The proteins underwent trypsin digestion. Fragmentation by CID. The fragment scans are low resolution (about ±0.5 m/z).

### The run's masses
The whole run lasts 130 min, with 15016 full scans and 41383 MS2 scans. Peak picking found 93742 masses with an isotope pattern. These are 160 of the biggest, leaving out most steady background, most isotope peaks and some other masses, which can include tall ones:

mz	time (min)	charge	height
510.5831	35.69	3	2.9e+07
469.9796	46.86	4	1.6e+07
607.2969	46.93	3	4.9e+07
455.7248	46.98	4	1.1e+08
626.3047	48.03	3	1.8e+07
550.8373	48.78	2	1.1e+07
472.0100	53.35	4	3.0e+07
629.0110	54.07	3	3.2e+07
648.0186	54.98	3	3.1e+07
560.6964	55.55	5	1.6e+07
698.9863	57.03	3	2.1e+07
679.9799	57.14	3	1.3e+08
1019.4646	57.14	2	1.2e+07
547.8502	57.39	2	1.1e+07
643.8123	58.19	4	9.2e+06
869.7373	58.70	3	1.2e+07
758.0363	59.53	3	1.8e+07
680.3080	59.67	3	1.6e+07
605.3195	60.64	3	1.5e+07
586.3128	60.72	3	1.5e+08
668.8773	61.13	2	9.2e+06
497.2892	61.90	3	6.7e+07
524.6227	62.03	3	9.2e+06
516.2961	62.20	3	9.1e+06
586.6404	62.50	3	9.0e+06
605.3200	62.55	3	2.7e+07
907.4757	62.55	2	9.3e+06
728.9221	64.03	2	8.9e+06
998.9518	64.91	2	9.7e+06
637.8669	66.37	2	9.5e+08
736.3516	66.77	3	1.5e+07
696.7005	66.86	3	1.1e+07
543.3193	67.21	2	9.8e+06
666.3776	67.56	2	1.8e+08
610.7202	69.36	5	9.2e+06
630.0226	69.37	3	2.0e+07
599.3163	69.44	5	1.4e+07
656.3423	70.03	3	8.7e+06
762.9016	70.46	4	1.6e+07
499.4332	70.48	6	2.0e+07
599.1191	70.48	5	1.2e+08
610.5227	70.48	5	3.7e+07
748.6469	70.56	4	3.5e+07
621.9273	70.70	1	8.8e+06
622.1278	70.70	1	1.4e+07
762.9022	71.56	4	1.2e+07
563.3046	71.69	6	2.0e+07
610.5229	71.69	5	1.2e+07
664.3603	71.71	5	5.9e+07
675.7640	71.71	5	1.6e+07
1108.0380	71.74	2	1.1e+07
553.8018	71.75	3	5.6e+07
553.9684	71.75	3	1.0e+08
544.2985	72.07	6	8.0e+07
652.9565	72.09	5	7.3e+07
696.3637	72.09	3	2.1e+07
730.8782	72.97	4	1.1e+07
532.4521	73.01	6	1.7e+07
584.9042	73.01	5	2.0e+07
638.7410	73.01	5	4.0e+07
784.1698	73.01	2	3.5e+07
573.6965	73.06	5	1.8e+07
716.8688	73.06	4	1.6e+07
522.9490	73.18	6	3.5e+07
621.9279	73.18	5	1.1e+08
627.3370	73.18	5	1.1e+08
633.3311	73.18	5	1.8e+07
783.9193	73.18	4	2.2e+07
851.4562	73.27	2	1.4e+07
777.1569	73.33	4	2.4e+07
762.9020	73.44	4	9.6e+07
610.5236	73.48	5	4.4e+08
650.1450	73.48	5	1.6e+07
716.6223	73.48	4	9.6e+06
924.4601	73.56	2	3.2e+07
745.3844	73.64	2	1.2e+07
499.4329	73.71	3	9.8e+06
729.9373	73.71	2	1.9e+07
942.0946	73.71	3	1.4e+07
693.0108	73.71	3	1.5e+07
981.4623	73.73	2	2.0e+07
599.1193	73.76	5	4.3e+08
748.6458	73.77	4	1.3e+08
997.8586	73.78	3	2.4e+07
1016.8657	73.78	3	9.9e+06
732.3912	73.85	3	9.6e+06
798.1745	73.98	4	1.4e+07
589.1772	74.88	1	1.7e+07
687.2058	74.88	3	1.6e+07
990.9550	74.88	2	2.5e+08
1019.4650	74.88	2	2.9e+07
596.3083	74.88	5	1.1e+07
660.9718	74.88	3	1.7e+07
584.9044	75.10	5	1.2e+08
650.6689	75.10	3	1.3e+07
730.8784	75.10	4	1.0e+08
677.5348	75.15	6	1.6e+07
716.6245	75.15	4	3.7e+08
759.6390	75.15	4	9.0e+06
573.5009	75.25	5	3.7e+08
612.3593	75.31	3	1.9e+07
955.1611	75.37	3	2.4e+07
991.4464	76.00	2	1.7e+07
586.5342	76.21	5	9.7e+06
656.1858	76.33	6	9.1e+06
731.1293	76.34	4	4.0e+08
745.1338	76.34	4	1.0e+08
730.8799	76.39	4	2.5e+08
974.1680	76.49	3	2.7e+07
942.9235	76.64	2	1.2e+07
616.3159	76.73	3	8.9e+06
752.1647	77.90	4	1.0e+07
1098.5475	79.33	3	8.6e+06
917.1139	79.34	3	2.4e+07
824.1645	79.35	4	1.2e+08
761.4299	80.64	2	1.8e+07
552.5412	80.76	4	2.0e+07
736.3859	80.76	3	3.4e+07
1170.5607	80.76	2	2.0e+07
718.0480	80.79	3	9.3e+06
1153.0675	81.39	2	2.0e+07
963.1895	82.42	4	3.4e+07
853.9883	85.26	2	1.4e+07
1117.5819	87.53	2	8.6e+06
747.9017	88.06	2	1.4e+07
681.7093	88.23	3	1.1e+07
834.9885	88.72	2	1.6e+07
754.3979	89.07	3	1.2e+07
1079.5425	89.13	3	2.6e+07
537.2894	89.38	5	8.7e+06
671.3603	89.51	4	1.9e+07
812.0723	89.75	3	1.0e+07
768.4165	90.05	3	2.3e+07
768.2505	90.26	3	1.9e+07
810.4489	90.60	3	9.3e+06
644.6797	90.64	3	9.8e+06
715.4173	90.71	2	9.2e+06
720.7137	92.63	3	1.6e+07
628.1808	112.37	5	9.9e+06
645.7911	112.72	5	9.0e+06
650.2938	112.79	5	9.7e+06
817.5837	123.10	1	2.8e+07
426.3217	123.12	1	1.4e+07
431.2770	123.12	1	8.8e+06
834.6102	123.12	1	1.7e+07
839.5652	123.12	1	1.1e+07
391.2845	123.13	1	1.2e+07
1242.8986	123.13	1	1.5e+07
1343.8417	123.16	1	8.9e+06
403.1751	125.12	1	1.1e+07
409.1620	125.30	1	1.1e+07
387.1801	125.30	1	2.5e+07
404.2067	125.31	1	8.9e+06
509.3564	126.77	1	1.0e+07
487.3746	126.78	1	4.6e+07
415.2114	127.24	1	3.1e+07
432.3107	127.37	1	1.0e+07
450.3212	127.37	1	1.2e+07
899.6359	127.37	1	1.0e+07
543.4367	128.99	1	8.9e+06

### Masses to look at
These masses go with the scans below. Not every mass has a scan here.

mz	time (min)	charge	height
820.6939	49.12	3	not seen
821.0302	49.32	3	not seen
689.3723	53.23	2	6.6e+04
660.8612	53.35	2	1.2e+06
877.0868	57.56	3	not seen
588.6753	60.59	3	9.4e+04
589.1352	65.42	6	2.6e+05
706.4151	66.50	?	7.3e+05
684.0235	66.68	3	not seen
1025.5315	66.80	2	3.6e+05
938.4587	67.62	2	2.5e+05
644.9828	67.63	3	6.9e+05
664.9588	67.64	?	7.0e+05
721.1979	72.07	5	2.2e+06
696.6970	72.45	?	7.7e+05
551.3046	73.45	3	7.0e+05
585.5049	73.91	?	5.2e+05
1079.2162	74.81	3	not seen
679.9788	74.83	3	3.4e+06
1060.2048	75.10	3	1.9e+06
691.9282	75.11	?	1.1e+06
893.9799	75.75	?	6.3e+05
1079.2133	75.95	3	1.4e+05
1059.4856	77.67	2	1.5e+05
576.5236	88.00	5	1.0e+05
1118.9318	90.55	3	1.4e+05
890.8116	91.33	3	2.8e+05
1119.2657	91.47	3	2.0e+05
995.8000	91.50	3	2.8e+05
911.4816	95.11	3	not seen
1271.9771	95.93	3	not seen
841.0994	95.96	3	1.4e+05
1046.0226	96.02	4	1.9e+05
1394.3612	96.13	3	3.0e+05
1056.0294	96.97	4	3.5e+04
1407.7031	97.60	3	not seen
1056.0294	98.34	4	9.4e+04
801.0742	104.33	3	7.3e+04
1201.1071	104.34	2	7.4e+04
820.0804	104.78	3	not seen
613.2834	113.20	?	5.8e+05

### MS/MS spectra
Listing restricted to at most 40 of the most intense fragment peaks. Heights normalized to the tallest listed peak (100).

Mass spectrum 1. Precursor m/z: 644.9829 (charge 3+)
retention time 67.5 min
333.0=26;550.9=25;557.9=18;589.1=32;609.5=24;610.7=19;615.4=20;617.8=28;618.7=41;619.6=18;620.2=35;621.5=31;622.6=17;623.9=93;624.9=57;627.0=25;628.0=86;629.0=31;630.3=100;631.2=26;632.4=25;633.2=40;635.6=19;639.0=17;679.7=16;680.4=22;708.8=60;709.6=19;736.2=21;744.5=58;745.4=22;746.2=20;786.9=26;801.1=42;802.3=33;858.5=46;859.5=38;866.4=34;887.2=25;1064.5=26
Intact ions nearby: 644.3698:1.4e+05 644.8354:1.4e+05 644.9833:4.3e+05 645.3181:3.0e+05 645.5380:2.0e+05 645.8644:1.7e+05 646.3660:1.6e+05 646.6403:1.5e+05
Candidates:
1. C[Carbamidomethyl]GDLEEELK[Carbamidomethyl]NVTNNLK (very weak, 30%)
2. C[Carbamidomethyl]GDLEEELKNVTNNLK[Carbamidomethyl] (very weak, 15%)
3. C[Carbamidomethyl]GDLEEE[Carbamidomethyl]LKNVTNNLK (very weak, 5%)
Peaks accounted for (best match):
mz,ion
333.0,b3
550.9,y9++
589.1,y5
615.4,y10++
639.0,p-H2O+++
679.7,y11++
744.5,y12++
801.1,y13++
858.5,y14++
887.2,y15++

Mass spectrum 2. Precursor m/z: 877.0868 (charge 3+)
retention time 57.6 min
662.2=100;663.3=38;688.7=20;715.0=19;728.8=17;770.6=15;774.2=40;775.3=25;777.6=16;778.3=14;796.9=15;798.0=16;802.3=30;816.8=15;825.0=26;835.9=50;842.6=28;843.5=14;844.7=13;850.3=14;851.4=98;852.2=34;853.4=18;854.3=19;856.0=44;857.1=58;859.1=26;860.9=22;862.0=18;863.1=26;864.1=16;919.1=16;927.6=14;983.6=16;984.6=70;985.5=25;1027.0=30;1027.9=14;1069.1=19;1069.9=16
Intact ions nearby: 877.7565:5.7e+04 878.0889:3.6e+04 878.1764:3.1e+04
Candidates:
1. GTFASLSELHC[Carbamidomethyl]DKLH[Carbamidomethyl]VDPENFR (very weak, 15%)
2. GTFASLSELH[Carbamidomethyl]C[Carbamidomethyl]DKLHVDPENFR (very weak, 15%)
Peaks accounted for (best match):
mz,ion
662.2,y5
663.3,y5 iso1
919.1,y14++
983.6,y15++
984.6,b17++
1027.0,y16++

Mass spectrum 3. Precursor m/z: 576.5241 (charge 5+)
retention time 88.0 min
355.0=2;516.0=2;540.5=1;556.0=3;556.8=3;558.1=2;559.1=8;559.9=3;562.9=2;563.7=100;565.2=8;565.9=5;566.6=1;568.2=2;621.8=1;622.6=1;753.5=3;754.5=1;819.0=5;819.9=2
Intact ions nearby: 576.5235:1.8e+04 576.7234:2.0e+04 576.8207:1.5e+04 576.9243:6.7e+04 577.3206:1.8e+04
Candidates:
1. LHVDPENFRLLGNMIVIVLGHH[Carbamidomethyl]LGK (very weak, 15%)
2. LHVDPENFRLLGNMIVIVLGH[Carbamidomethyl]HLGK (very weak, 15%)
Peaks accounted for (best match):
mz,ion
753.5,b13++
819.0,b14++

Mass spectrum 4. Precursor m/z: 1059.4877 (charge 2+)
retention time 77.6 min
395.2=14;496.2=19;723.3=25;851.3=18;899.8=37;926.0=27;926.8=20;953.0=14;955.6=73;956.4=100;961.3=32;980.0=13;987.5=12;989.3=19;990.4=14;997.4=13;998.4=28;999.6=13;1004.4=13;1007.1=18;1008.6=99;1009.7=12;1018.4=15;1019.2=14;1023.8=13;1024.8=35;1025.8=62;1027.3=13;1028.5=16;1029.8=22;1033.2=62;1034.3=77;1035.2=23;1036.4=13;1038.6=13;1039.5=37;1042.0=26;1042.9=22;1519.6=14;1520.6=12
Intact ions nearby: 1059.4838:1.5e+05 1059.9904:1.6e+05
Candidates:
1. [Carbamidomethyl]-LTVEVDC[Carbamidomethyl]DMFQNLTGYR (very weak, 30%)
Peaks accounted for:
mz,ion
395.2,y3
496.2,y4
723.3,y6
851.3,y7
989.3,b8
990.4,b8 iso1
998.4,y8
999.6,y8 iso1
1519.6,y12
1520.6,y12 iso1

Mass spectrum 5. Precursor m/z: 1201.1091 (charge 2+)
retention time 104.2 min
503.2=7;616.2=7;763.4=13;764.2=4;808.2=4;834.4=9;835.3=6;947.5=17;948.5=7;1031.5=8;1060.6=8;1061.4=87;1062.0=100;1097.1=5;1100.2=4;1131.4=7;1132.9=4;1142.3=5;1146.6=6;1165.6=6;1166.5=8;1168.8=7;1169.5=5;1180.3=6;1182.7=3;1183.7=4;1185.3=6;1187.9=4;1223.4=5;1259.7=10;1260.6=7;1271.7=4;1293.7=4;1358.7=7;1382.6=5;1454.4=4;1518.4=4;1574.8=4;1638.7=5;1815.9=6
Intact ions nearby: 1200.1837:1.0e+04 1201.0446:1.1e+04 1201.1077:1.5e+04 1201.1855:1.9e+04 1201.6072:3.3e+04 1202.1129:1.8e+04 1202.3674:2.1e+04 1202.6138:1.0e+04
Candidates:
1. TMADSSYASEVQAILAFLSLQR (very strong, 99%)
Peaks accounted for:
mz,ion
503.2,y4
616.2,y5
763.4,y6
764.2,y6 iso1
834.4,y7
835.3,y7 iso1
947.5,y8
1060.6,y9
1142.3,b11
1259.7,y11
1260.6,y11 iso1
1358.7,y12
1574.8,y14
1638.7,b16

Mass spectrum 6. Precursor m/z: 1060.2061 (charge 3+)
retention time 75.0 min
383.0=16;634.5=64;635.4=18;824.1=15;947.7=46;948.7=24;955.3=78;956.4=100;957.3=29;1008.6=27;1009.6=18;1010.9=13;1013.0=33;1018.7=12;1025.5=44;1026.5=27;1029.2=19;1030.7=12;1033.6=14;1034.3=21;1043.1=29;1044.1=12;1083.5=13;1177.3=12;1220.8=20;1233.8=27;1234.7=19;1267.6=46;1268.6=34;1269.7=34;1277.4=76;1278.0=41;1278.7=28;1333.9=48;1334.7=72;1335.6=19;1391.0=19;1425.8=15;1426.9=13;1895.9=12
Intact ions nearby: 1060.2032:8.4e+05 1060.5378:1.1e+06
Candidates:
1. QAEAILSNQEYTLAHLEPPDSLAAAEAGIR (weak, 60%)
Peaks accounted for:
mz,ion
383.0,b4-NH3
634.5,y13++
824.1,y16++
947.7,b17-H2O++
955.3,b9
956.4,b17++
1233.8,y23++
1267.6,y13
1268.6,y13 iso1
1277.4,y24++
1333.9,y25++
1425.8,y27++

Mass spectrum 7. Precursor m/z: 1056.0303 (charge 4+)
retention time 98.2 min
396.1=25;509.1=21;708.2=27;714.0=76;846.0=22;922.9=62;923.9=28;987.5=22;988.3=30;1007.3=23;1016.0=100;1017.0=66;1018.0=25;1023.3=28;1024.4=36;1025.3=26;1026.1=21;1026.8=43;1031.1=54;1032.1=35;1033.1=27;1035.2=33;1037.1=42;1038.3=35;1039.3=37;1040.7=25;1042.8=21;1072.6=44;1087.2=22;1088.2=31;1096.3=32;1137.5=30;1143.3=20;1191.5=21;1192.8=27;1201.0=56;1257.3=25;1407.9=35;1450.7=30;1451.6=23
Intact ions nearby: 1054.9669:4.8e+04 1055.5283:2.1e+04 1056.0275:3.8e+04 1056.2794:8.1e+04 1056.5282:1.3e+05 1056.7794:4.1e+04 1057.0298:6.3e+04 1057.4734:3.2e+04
Candidates:
1. [Carbamidomethyl]-QNLLQAAGNVGQASGELLQQIGESDTDPHFQDVLMQLAK (very weak, 30%)
Peaks accounted for:
mz,ion
396.1,b3-NH3
714.0,y12++
922.9,y16++
987.5,y17++
1016.0,y18++
1039.3,b20++
1072.6,y19++
1087.2,b21-H2O++
1096.3,b21++
1191.5,y21-H2O++
1192.8,y10
1201.0,y21++
1257.3,y22++
1450.7,y26++

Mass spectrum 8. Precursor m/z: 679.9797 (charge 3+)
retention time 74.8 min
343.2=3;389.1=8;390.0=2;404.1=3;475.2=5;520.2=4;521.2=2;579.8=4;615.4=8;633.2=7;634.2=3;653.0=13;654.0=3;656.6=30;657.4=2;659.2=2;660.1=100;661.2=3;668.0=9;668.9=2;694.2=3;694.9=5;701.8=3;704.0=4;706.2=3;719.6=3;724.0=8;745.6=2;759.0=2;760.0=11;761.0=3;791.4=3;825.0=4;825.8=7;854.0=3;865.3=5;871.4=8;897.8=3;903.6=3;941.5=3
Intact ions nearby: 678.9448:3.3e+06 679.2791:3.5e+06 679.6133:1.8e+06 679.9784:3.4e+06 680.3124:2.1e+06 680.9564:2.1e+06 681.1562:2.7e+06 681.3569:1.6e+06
Candidates:
1. [Carbamidomethyl]-YFDSFGDLSSASAIMGNAK (very weak, 35%)
Peaks accounted for:
mz,ion
389.1,y4
390.0,y4 iso1
475.2,y10++
520.2,y5
633.2,y6
634.2,y6 iso1
668.0,b12++
760.0,b14++
791.4,y8

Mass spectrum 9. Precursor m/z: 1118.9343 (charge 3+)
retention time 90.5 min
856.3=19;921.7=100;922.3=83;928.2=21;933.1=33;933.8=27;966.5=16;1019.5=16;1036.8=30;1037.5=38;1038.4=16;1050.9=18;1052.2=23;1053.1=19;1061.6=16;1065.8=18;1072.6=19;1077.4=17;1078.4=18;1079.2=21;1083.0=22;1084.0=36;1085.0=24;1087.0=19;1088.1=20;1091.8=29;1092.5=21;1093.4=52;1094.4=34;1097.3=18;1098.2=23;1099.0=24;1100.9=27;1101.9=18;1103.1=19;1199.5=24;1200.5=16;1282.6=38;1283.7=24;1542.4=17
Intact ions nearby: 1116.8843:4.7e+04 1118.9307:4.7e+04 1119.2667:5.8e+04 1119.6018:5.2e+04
Candidates:
1. LRVELLSASSLLPLDSN[Deamidated]GSSDPFVQLTLEPR (weak, 40%)
Peaks accounted for:
mz,ion
856.3,y7
933.8,b18++
1036.8,y19++
1078.4,b21++
1093.4,y20++
1199.5,y10
1282.6,b12
1283.7,b12 iso1
1542.4,b29++

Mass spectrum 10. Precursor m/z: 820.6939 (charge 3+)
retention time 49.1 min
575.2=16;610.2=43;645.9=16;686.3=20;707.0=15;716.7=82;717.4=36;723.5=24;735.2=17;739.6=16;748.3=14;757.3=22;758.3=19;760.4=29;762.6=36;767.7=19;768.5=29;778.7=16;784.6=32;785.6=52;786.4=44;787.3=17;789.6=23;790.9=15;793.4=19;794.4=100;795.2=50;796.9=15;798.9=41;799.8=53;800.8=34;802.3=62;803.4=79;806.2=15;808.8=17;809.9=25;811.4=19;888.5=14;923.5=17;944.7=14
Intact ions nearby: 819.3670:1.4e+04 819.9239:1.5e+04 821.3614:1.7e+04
Candidates:
1. EAVDSALRVNN[Deamidated]YC[Carbamidomethyl]VDC[Carbamidomethyl]EETSK (very weak, 20%)
2. EAVDSALRVN[Deamidated]NYC[Carbamidomethyl]VDC[Carbamidomethyl]EETSK (very weak, 10%)
Peaks accounted for (best match):
mz,ion
645.9,y10++
686.3,b7
760.4,y12++
796.9,b14++
809.9,y13++
923.5,b9-H2O
944.7,y15++

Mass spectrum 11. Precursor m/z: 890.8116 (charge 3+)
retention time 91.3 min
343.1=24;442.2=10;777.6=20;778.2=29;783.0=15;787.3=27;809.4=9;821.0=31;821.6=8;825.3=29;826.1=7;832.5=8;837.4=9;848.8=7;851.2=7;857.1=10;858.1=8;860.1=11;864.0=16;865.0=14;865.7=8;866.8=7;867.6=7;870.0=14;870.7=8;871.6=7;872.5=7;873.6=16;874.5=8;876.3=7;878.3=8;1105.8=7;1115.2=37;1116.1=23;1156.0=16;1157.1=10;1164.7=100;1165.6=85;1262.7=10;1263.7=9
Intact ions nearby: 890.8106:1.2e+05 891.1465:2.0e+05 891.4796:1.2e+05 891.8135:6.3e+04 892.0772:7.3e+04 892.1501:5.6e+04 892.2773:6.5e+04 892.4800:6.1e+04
Candidates: no peptide assigned

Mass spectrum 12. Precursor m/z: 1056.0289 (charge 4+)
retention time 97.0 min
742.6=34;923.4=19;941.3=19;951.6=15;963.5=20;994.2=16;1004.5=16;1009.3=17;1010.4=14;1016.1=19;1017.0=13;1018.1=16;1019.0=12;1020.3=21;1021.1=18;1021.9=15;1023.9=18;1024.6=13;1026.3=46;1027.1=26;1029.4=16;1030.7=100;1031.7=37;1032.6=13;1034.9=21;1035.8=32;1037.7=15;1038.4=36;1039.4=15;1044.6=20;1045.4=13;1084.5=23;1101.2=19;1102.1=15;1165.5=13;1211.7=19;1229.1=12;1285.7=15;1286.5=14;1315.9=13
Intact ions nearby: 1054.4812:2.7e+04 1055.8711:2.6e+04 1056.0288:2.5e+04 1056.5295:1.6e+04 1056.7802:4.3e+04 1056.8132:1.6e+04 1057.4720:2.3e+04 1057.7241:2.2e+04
Candidates:
1. QNLLQAAGNVGQASGELLQQIGESDTDPH[Carbamidomethyl]FQDVLMQLAK (very weak, 15%)
2. QNLLQAAGNVGQASGELLQQIGESDTDPHFQDVLM[Carbamidomethyl]QLAK (very weak, 10%)
3. QNLLQAAGNVGQASGELLQQIGESDTDPHFQD[Carbamidomethyl]VLMQLAK (very weak, 5%)
Peaks accounted for (best match):
mz,ion
742.6,y12++
1016.1,y17++
1044.6,y18++
1101.2,y19++
1165.5,y20++
1229.1,y21++
1285.7,y22++

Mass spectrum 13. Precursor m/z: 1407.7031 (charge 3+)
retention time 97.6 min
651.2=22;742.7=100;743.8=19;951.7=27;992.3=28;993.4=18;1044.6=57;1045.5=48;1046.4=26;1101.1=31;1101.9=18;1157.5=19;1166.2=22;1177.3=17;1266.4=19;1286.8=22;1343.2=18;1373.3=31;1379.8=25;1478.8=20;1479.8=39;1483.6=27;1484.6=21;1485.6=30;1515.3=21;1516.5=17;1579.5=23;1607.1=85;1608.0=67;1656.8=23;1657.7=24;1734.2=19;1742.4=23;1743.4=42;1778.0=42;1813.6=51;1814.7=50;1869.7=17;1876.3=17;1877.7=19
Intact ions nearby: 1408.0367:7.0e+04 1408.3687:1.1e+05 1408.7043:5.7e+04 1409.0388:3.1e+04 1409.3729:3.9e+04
Candidates:
1. QNLLQAAGNVGQASGELLQQIGESDTDPH[Carbamidomethyl]FQDVLMQLAK (very weak, 20%)
2. QNLLQAAGNVGQASGELLQQIGESDTDPHFQDVLM[Carbamidomethyl]QLAK (very weak, 5%)
Peaks accounted for (best match):
mz,ion
651.2,b6-NH3
742.7,y12++
992.3,b10-NH3
993.4,b10-NH3 iso1
1044.6,y18++
1101.1,y19++
1478.8,y26++
1483.6,y12
1484.6,y12 iso1
1515.3,b29++
1607.1,y29++
1656.8,y30++

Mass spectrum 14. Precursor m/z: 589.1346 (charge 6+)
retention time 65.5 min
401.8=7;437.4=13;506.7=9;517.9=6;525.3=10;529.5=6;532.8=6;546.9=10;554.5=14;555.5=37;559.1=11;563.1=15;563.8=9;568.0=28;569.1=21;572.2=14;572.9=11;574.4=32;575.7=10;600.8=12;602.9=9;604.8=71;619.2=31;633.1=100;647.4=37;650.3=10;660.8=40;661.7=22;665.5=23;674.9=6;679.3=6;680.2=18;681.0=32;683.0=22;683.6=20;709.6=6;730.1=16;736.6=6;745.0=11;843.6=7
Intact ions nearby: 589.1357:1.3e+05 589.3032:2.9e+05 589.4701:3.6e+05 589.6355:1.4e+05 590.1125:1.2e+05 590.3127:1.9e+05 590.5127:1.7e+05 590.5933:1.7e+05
Candidates: none found

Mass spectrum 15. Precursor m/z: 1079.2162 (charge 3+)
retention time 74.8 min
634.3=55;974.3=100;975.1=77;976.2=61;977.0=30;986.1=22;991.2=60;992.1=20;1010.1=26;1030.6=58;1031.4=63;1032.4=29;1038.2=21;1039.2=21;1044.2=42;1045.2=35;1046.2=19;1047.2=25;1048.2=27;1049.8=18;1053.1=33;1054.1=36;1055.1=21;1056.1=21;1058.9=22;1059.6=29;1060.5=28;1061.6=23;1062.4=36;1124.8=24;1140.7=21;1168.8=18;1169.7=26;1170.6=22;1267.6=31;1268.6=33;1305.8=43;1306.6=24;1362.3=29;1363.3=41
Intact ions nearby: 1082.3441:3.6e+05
Candidates:
1. [Carbamidomethyl]-QAEAILSNQEYTLAHLEPPDSLAAAEAGIR (very weak, 15%)
2. QAEAILSNQE[Carbamidomethyl]YTLAHLEPPDSLAAAEAGIR (very weak, 10%)
3. QAEAILSNQEYTLAH[Carbamidomethyl]LEPPDSLAAAEAGIR (very weak, 10%)
Peaks accounted for (best match):
mz,ion
634.3,y13++
1048.2,y20++
1267.6,y13

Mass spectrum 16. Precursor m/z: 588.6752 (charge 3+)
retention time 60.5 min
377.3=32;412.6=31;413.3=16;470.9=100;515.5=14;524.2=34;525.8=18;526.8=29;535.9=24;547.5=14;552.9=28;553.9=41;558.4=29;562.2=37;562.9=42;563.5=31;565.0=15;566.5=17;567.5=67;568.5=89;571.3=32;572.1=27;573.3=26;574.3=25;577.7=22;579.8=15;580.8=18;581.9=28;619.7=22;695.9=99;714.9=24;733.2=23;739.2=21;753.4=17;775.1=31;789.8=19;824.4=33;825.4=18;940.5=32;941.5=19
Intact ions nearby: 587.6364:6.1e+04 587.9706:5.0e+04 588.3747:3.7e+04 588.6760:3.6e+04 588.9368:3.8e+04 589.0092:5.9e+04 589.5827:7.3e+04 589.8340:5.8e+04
Candidates:
1. [Carbamidomethyl]-RALIAGGGAPEIELALR (very weak, 35%)
Peaks accounted for:
mz,ion
377.3,b8++
412.6,b9++
470.9,y8++
525.8,b11++ or y10-H2O++
563.5,y11++
739.2,b15++
753.4,b8
824.4,b9
825.4,b9 iso1
940.5,y8
941.5,y8 iso1

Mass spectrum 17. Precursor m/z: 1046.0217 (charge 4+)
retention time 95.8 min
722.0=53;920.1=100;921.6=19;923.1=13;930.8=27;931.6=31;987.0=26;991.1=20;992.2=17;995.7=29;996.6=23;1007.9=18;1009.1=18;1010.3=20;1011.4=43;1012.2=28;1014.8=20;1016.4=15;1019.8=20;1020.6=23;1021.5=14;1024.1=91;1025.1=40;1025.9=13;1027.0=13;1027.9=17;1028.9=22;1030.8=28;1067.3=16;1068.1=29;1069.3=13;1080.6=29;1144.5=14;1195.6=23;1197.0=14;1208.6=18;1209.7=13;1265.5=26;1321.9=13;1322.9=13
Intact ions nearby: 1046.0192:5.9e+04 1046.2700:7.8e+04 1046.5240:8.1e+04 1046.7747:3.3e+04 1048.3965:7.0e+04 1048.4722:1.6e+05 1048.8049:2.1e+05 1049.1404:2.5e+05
Candidates:
1. QNLLQAAGNVGQASGELLQQIGESDTDPHFQDVLM[Oxidation]QLAK selected as M+1 (weak, 60%)
2. Q[Deamidated]NLLQAAGNVGQASGELLQQIGESDTDPHFQDVLM[Oxidation]QLAK (very weak, 5%)
3. QN[Deamidated]LLQAAGNVGQASGELLQQIGESDTDPHFQDVLM[Oxidation]QLAK (very weak, 5%)
4. QNLLQAAGN[Deamidated]VGQASGELLQQIGESDTDPHFQDVLM[Oxidation]QLAK (very weak, 5%)
Peaks accounted for (best match):
mz,ion
722.0,y12++
995.7,y17++
1011.4,b20++
1024.1,y18++
1080.6,y19++
1144.5,y20++
1208.6,y10 or y21++
1265.5,y22++ or b13
1321.9,y23++

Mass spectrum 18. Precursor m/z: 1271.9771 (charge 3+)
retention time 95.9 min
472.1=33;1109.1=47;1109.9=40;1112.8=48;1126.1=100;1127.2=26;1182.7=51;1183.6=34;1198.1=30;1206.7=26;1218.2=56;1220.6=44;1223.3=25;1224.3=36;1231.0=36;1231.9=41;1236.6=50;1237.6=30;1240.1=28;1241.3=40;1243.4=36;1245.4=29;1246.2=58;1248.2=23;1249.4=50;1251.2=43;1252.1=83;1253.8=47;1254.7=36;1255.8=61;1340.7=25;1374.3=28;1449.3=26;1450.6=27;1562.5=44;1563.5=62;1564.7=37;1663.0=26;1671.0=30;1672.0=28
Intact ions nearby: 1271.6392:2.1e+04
Candidates:
1. NQFQDFPEQLTTLPALETINLEENEIVDVPVEK selected as M+1 (weak, 40%)
2. N[Deamidated]QFQDFPEQLTTLPALETINLEENEIVDVPVEK (very weak, 5%)
Peaks accounted for (best match):
mz,ion
472.1,y4
1126.1,y20++
1182.7,y21++
1340.7,y24++
1449.3,b25-H2O++
1562.5,b13

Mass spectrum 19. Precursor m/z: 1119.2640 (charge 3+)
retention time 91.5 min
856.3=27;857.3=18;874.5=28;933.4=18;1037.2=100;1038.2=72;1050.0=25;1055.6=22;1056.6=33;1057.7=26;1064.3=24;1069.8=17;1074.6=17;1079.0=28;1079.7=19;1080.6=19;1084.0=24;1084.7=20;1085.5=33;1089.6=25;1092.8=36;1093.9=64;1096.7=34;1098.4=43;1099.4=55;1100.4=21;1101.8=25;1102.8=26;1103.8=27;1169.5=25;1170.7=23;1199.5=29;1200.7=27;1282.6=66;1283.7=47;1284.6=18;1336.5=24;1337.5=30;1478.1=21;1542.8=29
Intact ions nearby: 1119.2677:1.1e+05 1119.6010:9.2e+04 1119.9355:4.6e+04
Candidates:
1. LRVELLSASSLLPLDSN[Deamidated]GSSDPFVQLTLEPR selected as M+1 (moderate, 70%)
Peaks accounted for:
mz,ion
856.3,y7
857.3,y7 iso1
874.5,y16++
1037.2,y19++
1056.6,b10
1057.7,b10 iso1
1079.0,b21++
1093.9,y20++
1169.5,b11
1170.7,b11 iso1
1199.5,y10
1282.6,b12
1283.7,b12 iso1
1478.1,b28++

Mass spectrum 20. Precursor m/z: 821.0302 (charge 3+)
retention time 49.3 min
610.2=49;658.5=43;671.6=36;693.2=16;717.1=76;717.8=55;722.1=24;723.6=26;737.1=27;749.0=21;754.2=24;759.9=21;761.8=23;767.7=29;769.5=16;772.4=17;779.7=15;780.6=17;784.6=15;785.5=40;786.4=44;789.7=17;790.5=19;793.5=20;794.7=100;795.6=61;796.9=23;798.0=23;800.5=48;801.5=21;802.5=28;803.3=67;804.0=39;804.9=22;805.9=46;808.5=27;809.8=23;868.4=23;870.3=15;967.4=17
Candidates:
1. EAVDSALRVNN[Deamidated]YC[Carbamidomethyl]VDC[Carbamidomethyl]EETSK selected as M+1 (very weak, 20%)
2. EAVDSALRVN[Deamidated]NYC[Carbamidomethyl]VDC[Carbamidomethyl]EETSK selected as M+1 (very weak, 15%)
Peaks accounted for (best match):
mz,ion
796.9,b14++
809.8,y13++
868.4,y7
967.4,y8

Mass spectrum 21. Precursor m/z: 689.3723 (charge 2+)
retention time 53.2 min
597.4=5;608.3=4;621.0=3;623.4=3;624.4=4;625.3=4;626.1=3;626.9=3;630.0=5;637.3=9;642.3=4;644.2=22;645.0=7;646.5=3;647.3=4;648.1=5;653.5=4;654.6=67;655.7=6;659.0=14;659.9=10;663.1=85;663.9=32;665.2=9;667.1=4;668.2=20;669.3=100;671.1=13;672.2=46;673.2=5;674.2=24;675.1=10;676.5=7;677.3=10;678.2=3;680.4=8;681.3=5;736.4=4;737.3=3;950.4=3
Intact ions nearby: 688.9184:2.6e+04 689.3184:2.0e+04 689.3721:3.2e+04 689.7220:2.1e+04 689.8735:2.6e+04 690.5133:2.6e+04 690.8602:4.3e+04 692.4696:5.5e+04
Candidates:
1. AITAATLQFAE[Carbamidomethyl]GK (very weak, 35%)
Peaks accounted for:
mz,ion
608.3,y5
624.4,b7-H2O
642.3,b7
680.4,p-H2O++
736.4,y6
950.4,y8

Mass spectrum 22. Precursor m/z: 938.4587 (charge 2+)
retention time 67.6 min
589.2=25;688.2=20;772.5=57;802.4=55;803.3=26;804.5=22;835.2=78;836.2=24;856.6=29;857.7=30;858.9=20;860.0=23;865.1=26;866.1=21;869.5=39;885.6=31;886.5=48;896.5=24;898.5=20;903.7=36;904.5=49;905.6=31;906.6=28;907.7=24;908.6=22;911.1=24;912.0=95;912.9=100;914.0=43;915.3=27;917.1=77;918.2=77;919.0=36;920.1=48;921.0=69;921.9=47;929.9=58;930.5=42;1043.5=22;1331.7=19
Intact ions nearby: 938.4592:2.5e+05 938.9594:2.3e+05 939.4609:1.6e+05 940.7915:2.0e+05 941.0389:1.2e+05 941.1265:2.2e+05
Candidates:
1. C[Carbamidomethyl]GDLEEELKNVTNNLK (very strong, 99%)
Peaks accounted for:
mz,ion
589.2,y5
688.2,y6
772.5,y13++
802.4,y7
803.3,y7 iso1
929.9,p-H2O++
930.5,y8
1043.5,y9

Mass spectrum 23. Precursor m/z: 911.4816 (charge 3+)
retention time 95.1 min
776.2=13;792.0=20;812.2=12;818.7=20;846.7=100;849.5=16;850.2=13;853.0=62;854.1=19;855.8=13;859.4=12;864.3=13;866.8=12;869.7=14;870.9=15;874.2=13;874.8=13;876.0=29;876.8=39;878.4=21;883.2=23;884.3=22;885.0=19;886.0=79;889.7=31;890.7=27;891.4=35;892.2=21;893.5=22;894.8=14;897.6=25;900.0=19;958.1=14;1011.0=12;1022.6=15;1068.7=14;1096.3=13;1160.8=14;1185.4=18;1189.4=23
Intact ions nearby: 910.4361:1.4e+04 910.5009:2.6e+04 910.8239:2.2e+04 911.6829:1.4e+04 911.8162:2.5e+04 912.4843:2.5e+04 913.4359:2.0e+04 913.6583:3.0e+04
Candidates: no reliable match

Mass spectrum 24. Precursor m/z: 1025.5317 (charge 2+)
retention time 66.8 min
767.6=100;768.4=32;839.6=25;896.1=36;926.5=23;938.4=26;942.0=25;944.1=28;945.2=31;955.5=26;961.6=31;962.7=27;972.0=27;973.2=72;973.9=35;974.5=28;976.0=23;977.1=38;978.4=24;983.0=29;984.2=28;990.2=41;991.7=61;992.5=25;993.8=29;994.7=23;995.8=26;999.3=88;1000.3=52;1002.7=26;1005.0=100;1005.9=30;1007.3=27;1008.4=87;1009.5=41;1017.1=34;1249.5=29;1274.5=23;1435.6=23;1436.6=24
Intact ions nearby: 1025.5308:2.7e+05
Candidates:
1. VSSQDYGRDLQSVQNLLK (strong, 90%)
Peaks accounted for:
mz,ion
767.6,y13++
839.6,b15++
896.1,b16++
976.0,y17++
1008.4,b9
1009.5,b9 iso1
1249.5,b11
1435.6,b13
1436.6,b13 iso1

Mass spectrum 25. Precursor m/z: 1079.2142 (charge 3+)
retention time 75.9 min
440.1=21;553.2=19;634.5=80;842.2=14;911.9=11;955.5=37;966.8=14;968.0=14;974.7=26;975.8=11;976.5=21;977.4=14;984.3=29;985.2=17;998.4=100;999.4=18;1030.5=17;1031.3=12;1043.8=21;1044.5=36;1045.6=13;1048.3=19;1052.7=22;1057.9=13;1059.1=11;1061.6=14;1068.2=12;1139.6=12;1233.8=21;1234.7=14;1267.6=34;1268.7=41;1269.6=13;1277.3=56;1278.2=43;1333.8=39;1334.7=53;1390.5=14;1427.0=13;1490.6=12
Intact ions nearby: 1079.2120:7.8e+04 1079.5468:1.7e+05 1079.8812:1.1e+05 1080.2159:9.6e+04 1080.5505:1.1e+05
Candidates:
1. [Carbamidomethyl]-QAEAILSNQEYTLAHLEPPDSLAAAEAGIR (very weak, 20%)
2. QAE[Carbamidomethyl]AILSNQEYTLAHLEPPDSLAAAEAGIR (very weak, 10%)
Peaks accounted for (best match):
mz,ion
440.1,b4-NH3
553.2,b5-NH3
634.5,y13++
966.8,y19++
1048.3,y20++
1139.6,b20++
1233.8,y23++
1267.6,y13
1277.3,y24++
1333.8,y25++
1390.5,y26++
1490.6,y28++

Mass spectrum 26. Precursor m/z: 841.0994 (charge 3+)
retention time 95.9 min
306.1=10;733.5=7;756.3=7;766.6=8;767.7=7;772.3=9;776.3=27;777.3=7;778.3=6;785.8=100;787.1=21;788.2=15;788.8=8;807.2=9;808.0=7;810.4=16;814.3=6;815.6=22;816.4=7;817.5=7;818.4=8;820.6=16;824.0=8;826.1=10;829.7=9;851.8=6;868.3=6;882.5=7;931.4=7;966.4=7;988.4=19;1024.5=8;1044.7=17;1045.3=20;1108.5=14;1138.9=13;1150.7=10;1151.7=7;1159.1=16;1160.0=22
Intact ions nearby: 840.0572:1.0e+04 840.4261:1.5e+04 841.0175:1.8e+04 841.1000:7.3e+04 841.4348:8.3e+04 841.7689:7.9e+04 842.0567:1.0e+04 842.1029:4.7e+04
Candidates:
1. LLVDSQLLQQLYQDSDDLKTW (strong, 85%)
Peaks accounted for:
mz,ion
306.1,y2
756.3,y12++
772.3,b13++
820.6,y13++ or b14-H2O++
829.7,b14++
882.5,b8
988.4,b17++ or y16-H2O++
1044.7,b18++
1108.5,b19++
1138.9,b10 or y19-H2O++
1159.1,b20++

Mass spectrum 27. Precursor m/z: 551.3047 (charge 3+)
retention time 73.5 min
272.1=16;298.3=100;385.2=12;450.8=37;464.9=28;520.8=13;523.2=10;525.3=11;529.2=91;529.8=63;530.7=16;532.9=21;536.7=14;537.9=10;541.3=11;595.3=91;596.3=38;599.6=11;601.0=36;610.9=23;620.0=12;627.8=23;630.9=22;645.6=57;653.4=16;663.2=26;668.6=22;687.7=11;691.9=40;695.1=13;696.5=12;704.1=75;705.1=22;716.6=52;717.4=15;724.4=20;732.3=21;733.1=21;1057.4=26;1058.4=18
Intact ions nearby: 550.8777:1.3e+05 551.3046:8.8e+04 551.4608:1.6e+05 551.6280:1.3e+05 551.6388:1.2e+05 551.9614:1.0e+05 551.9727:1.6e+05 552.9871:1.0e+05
Candidates:
1. [Carbamidomethyl]-GMAFLHTLEPLIPR (weak, 45%)
2. GM[Carbamidomethyl]AFLHTLEPLIPR (very weak, 15%)
Peaks accounted for (best match):
mz,ion
272.1,y2
298.3,y5++
385.2,y3
464.9,b8++
529.2,b9++
595.3,y5
596.3,y5 iso1
668.6,y11++
695.1,y12-H2O++
704.1,y12++
724.4,y6
1057.4,b9
1058.4,b9 iso1

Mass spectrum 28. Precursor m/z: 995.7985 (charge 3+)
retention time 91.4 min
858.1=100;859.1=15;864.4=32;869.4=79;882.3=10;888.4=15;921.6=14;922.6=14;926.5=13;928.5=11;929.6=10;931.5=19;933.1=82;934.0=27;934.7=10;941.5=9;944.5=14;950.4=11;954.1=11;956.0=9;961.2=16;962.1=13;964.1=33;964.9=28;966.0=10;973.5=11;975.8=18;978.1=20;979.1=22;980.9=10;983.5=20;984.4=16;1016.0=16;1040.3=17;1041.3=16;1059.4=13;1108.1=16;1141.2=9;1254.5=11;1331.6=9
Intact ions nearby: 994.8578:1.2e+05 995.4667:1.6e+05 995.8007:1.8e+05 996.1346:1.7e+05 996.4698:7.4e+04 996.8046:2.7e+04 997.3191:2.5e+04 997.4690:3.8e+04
Candidates:
1. QVEVDAQQC[Carbamidomethyl]MLEILDTAGTEQFTAMR selected as M+1 (weak, 55%)
Peaks accounted for:
mz,ion
864.4,y7-H2O
882.3,y7
964.1,y17++
983.5,y8
984.4,y8 iso1
1040.3,y9 or b9-H2O

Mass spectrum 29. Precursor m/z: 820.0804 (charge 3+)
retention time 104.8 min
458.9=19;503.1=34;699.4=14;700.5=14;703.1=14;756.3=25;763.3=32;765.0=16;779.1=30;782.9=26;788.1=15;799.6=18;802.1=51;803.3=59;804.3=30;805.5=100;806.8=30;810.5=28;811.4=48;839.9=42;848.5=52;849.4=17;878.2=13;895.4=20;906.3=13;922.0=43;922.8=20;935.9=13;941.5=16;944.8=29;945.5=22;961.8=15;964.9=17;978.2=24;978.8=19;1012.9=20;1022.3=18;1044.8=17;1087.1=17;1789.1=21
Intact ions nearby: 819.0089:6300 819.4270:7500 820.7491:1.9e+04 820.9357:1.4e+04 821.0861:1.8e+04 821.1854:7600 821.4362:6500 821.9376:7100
Candidates:
1. [Carbamidomethyl]-TMADSSYASEVQAILAFLSLQR (very weak, 30%)
Peaks accounted for:
mz,ion
503.1,y4
756.3,b14++
763.3,y6
779.1,y14-H2O++
788.1,y14++
848.5,b16++
922.0,b17++
978.8,b18++
1012.9,b19-H2O++
1022.3,b19++

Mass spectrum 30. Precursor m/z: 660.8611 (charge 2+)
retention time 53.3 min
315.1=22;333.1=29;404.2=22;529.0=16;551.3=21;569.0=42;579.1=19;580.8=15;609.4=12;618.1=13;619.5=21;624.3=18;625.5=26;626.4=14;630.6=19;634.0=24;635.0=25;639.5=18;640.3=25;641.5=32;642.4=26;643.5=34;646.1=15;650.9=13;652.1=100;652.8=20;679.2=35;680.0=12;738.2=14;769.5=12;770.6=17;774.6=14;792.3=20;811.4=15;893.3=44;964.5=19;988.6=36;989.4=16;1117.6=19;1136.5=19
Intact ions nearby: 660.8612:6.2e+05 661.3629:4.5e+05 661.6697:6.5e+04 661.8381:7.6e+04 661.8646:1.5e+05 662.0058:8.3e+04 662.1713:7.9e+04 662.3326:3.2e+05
Candidates:
1. AITAATLQFAEGK (very strong, 99%)
Peaks accounted for:
mz,ion
315.1,y3-H2O
333.1,y3
404.2,y4
551.3,y5
569.0,y11++
624.3,b7-H2O
625.5,y12++
652.1,p-H2O++
679.2,y6
680.0,y6 iso1
770.6,b8
792.3,y7
893.3,y8
964.5,y9
988.6,b10
989.4,b10 iso1
1117.6,b11
1136.5,y11

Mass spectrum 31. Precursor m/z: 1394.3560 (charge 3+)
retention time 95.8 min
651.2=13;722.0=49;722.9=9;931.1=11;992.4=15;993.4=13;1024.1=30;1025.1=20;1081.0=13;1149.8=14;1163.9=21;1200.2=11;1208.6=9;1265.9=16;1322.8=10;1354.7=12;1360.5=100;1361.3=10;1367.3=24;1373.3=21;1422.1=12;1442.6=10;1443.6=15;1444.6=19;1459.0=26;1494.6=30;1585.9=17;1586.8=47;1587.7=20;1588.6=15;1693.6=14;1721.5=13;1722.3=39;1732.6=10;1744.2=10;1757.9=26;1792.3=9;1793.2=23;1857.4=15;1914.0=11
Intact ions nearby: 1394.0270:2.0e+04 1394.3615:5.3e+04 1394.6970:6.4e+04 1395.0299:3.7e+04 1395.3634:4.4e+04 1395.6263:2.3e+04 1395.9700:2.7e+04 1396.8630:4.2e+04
Candidates:
1. QNLLQAAGNVGQASGELLQQ[Deamidated]IGESDTDPHFQDVLM[Oxidation]QLAK (very weak, 20%)
2. QNLLQAAGNVGQASGELLQ[Deamidated]QIGESDTDPHFQDVLM[Oxidation]QLAK (very weak, 20%)
3. QN[Deamidated]LLQAAGNVGQASGELLQQIGESDTDPHFQDVLM[Oxidation]QLAK (very weak, 5%)
4. QNLLQAAGNVGQASGELLQQIGESDTDPHFQDVLM[Oxidation]QLAK selected as M+1 (very weak, 5%)
Peaks accounted for (best match):
mz,ion
651.2,b6-NH3
722.0,y12++
931.1,y16++
992.4,b10-NH3
1024.1,y18++
1081.0,y19++
1200.2,y21-H2O++
1208.6,y10
1265.9,y22++ or b13
1442.6,y12
1459.0,y26++
1494.6,y27++
1586.8,y29++
1693.6,y31++
1793.2,y34++
1857.4,y35++

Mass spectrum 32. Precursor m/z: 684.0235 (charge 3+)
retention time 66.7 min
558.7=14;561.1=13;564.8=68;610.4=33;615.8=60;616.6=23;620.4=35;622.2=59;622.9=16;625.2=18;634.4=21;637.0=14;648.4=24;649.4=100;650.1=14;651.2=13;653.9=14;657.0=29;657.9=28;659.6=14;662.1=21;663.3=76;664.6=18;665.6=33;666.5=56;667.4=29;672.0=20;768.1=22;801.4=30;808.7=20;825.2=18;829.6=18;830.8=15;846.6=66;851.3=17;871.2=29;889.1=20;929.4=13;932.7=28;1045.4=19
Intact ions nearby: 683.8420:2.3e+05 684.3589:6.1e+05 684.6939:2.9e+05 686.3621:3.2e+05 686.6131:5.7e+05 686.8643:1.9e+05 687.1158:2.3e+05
Candidates:
1. VSSQDYGRDLQSVQNLLK (strong, 90%)
Peaks accounted for:
mz,ion
622.2,y16+++
625.2,b11++
663.3,b6-NH3
801.4,y7
825.2,y14++
889.1,y15++
929.4,y8
932.7,y16++

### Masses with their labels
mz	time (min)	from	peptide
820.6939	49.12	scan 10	EAVDSALRVNN[Deamidated]YC[Carbamidomethyl]VDC[Carbamidomethyl]EETSK (only a guess)
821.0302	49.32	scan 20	EAVDSALRVNN[Deamidated]YC[Carbamidomethyl]VDC[Carbamidomethyl]EETSK selected as M+1 (only a guess)
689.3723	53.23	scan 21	AITAATLQFAE[Carbamidomethyl]GK (only a guess)
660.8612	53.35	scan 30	AITAATLQFAEGK
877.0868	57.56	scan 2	GTFASLSELHC[Carbamidomethyl]DKLH[Carbamidomethyl]VDPENFR (only a guess)
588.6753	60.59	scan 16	[Carbamidomethyl]-RALIAGGGAPEIELALR (only a guess)
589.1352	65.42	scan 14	unknown
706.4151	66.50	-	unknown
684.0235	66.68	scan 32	VSSQDYGRDLQSVQNLLK
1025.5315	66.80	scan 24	VSSQDYGRDLQSVQNLLK
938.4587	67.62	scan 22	C[Carbamidomethyl]GDLEEELKNVTNNLK
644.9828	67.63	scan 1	C[Carbamidomethyl]GDLEEELK[Carbamidomethyl]NVTNNLK (only a guess)
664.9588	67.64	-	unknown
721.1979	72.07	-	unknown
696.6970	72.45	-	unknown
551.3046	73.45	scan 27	[Carbamidomethyl]-GMAFLHTLEPLIPR (only a guess)
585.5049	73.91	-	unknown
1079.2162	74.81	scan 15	[Carbamidomethyl]-QAEAILSNQEYTLAHLEPPDSLAAAEAGIR (only a guess)
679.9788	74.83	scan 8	[Carbamidomethyl]-YFDSFGDLSSASAIMGNAK (only a guess)
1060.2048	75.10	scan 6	QAEAILSNQEYTLAHLEPPDSLAAAEAGIR (uncertain)
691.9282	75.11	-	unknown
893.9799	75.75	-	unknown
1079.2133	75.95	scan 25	[Carbamidomethyl]-QAEAILSNQEYTLAHLEPPDSLAAAEAGIR (only a guess)
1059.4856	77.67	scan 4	[Carbamidomethyl]-LTVEVDC[Carbamidomethyl]DMFQNLTGYR (only a guess)
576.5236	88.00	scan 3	LHVDPENFRLLGNMIVIVLGHH[Carbamidomethyl]LGK (only a guess)
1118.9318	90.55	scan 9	LRVELLSASSLLPLDSN[Deamidated]GSSDPFVQLTLEPR (only a guess)
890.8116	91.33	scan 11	unknown
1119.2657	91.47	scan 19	LRVELLSASSLLPLDSN[Deamidated]GSSDPFVQLTLEPR selected as M+1 (uncertain)
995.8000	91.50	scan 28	QVEVDAQQC[Carbamidomethyl]MLEILDTAGTEQFTAMR selected as M+1 (uncertain)
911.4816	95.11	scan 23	unknown
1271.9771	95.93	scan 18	NQFQDFPEQLTTLPALETINLEENEIVDVPVEK selected as M+1 (only a guess)
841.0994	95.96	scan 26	LLVDSQLLQQLYQDSDDLKTW
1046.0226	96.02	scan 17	QNLLQAAGNVGQASGELLQQIGESDTDPHFQDVLM[Oxidation]QLAK selected as M+1 (uncertain)
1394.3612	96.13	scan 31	QNLLQAAGNVGQASGELLQQ[Deamidated]IGESDTDPHFQDVLM[Oxidation]QLAK (only a guess)
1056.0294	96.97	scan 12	QNLLQAAGNVGQASGELLQQIGESDTDPH[Carbamidomethyl]FQDVLMQLAK (only a guess)
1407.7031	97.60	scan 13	QNLLQAAGNVGQASGELLQQIGESDTDPH[Carbamidomethyl]FQDVLMQLAK (only a guess)
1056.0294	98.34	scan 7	[Carbamidomethyl]-QNLLQAAGNVGQASGELLQQIGESDTDPHFQDVLMQLAK (only a guess)
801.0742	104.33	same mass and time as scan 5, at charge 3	TMADSSYASEVQAILAFLSLQR
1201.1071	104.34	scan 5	TMADSSYASEVQAILAFLSLQR
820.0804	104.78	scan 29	[Carbamidomethyl]-TMADSSYASEVQAILAFLSLQR (only a guess)
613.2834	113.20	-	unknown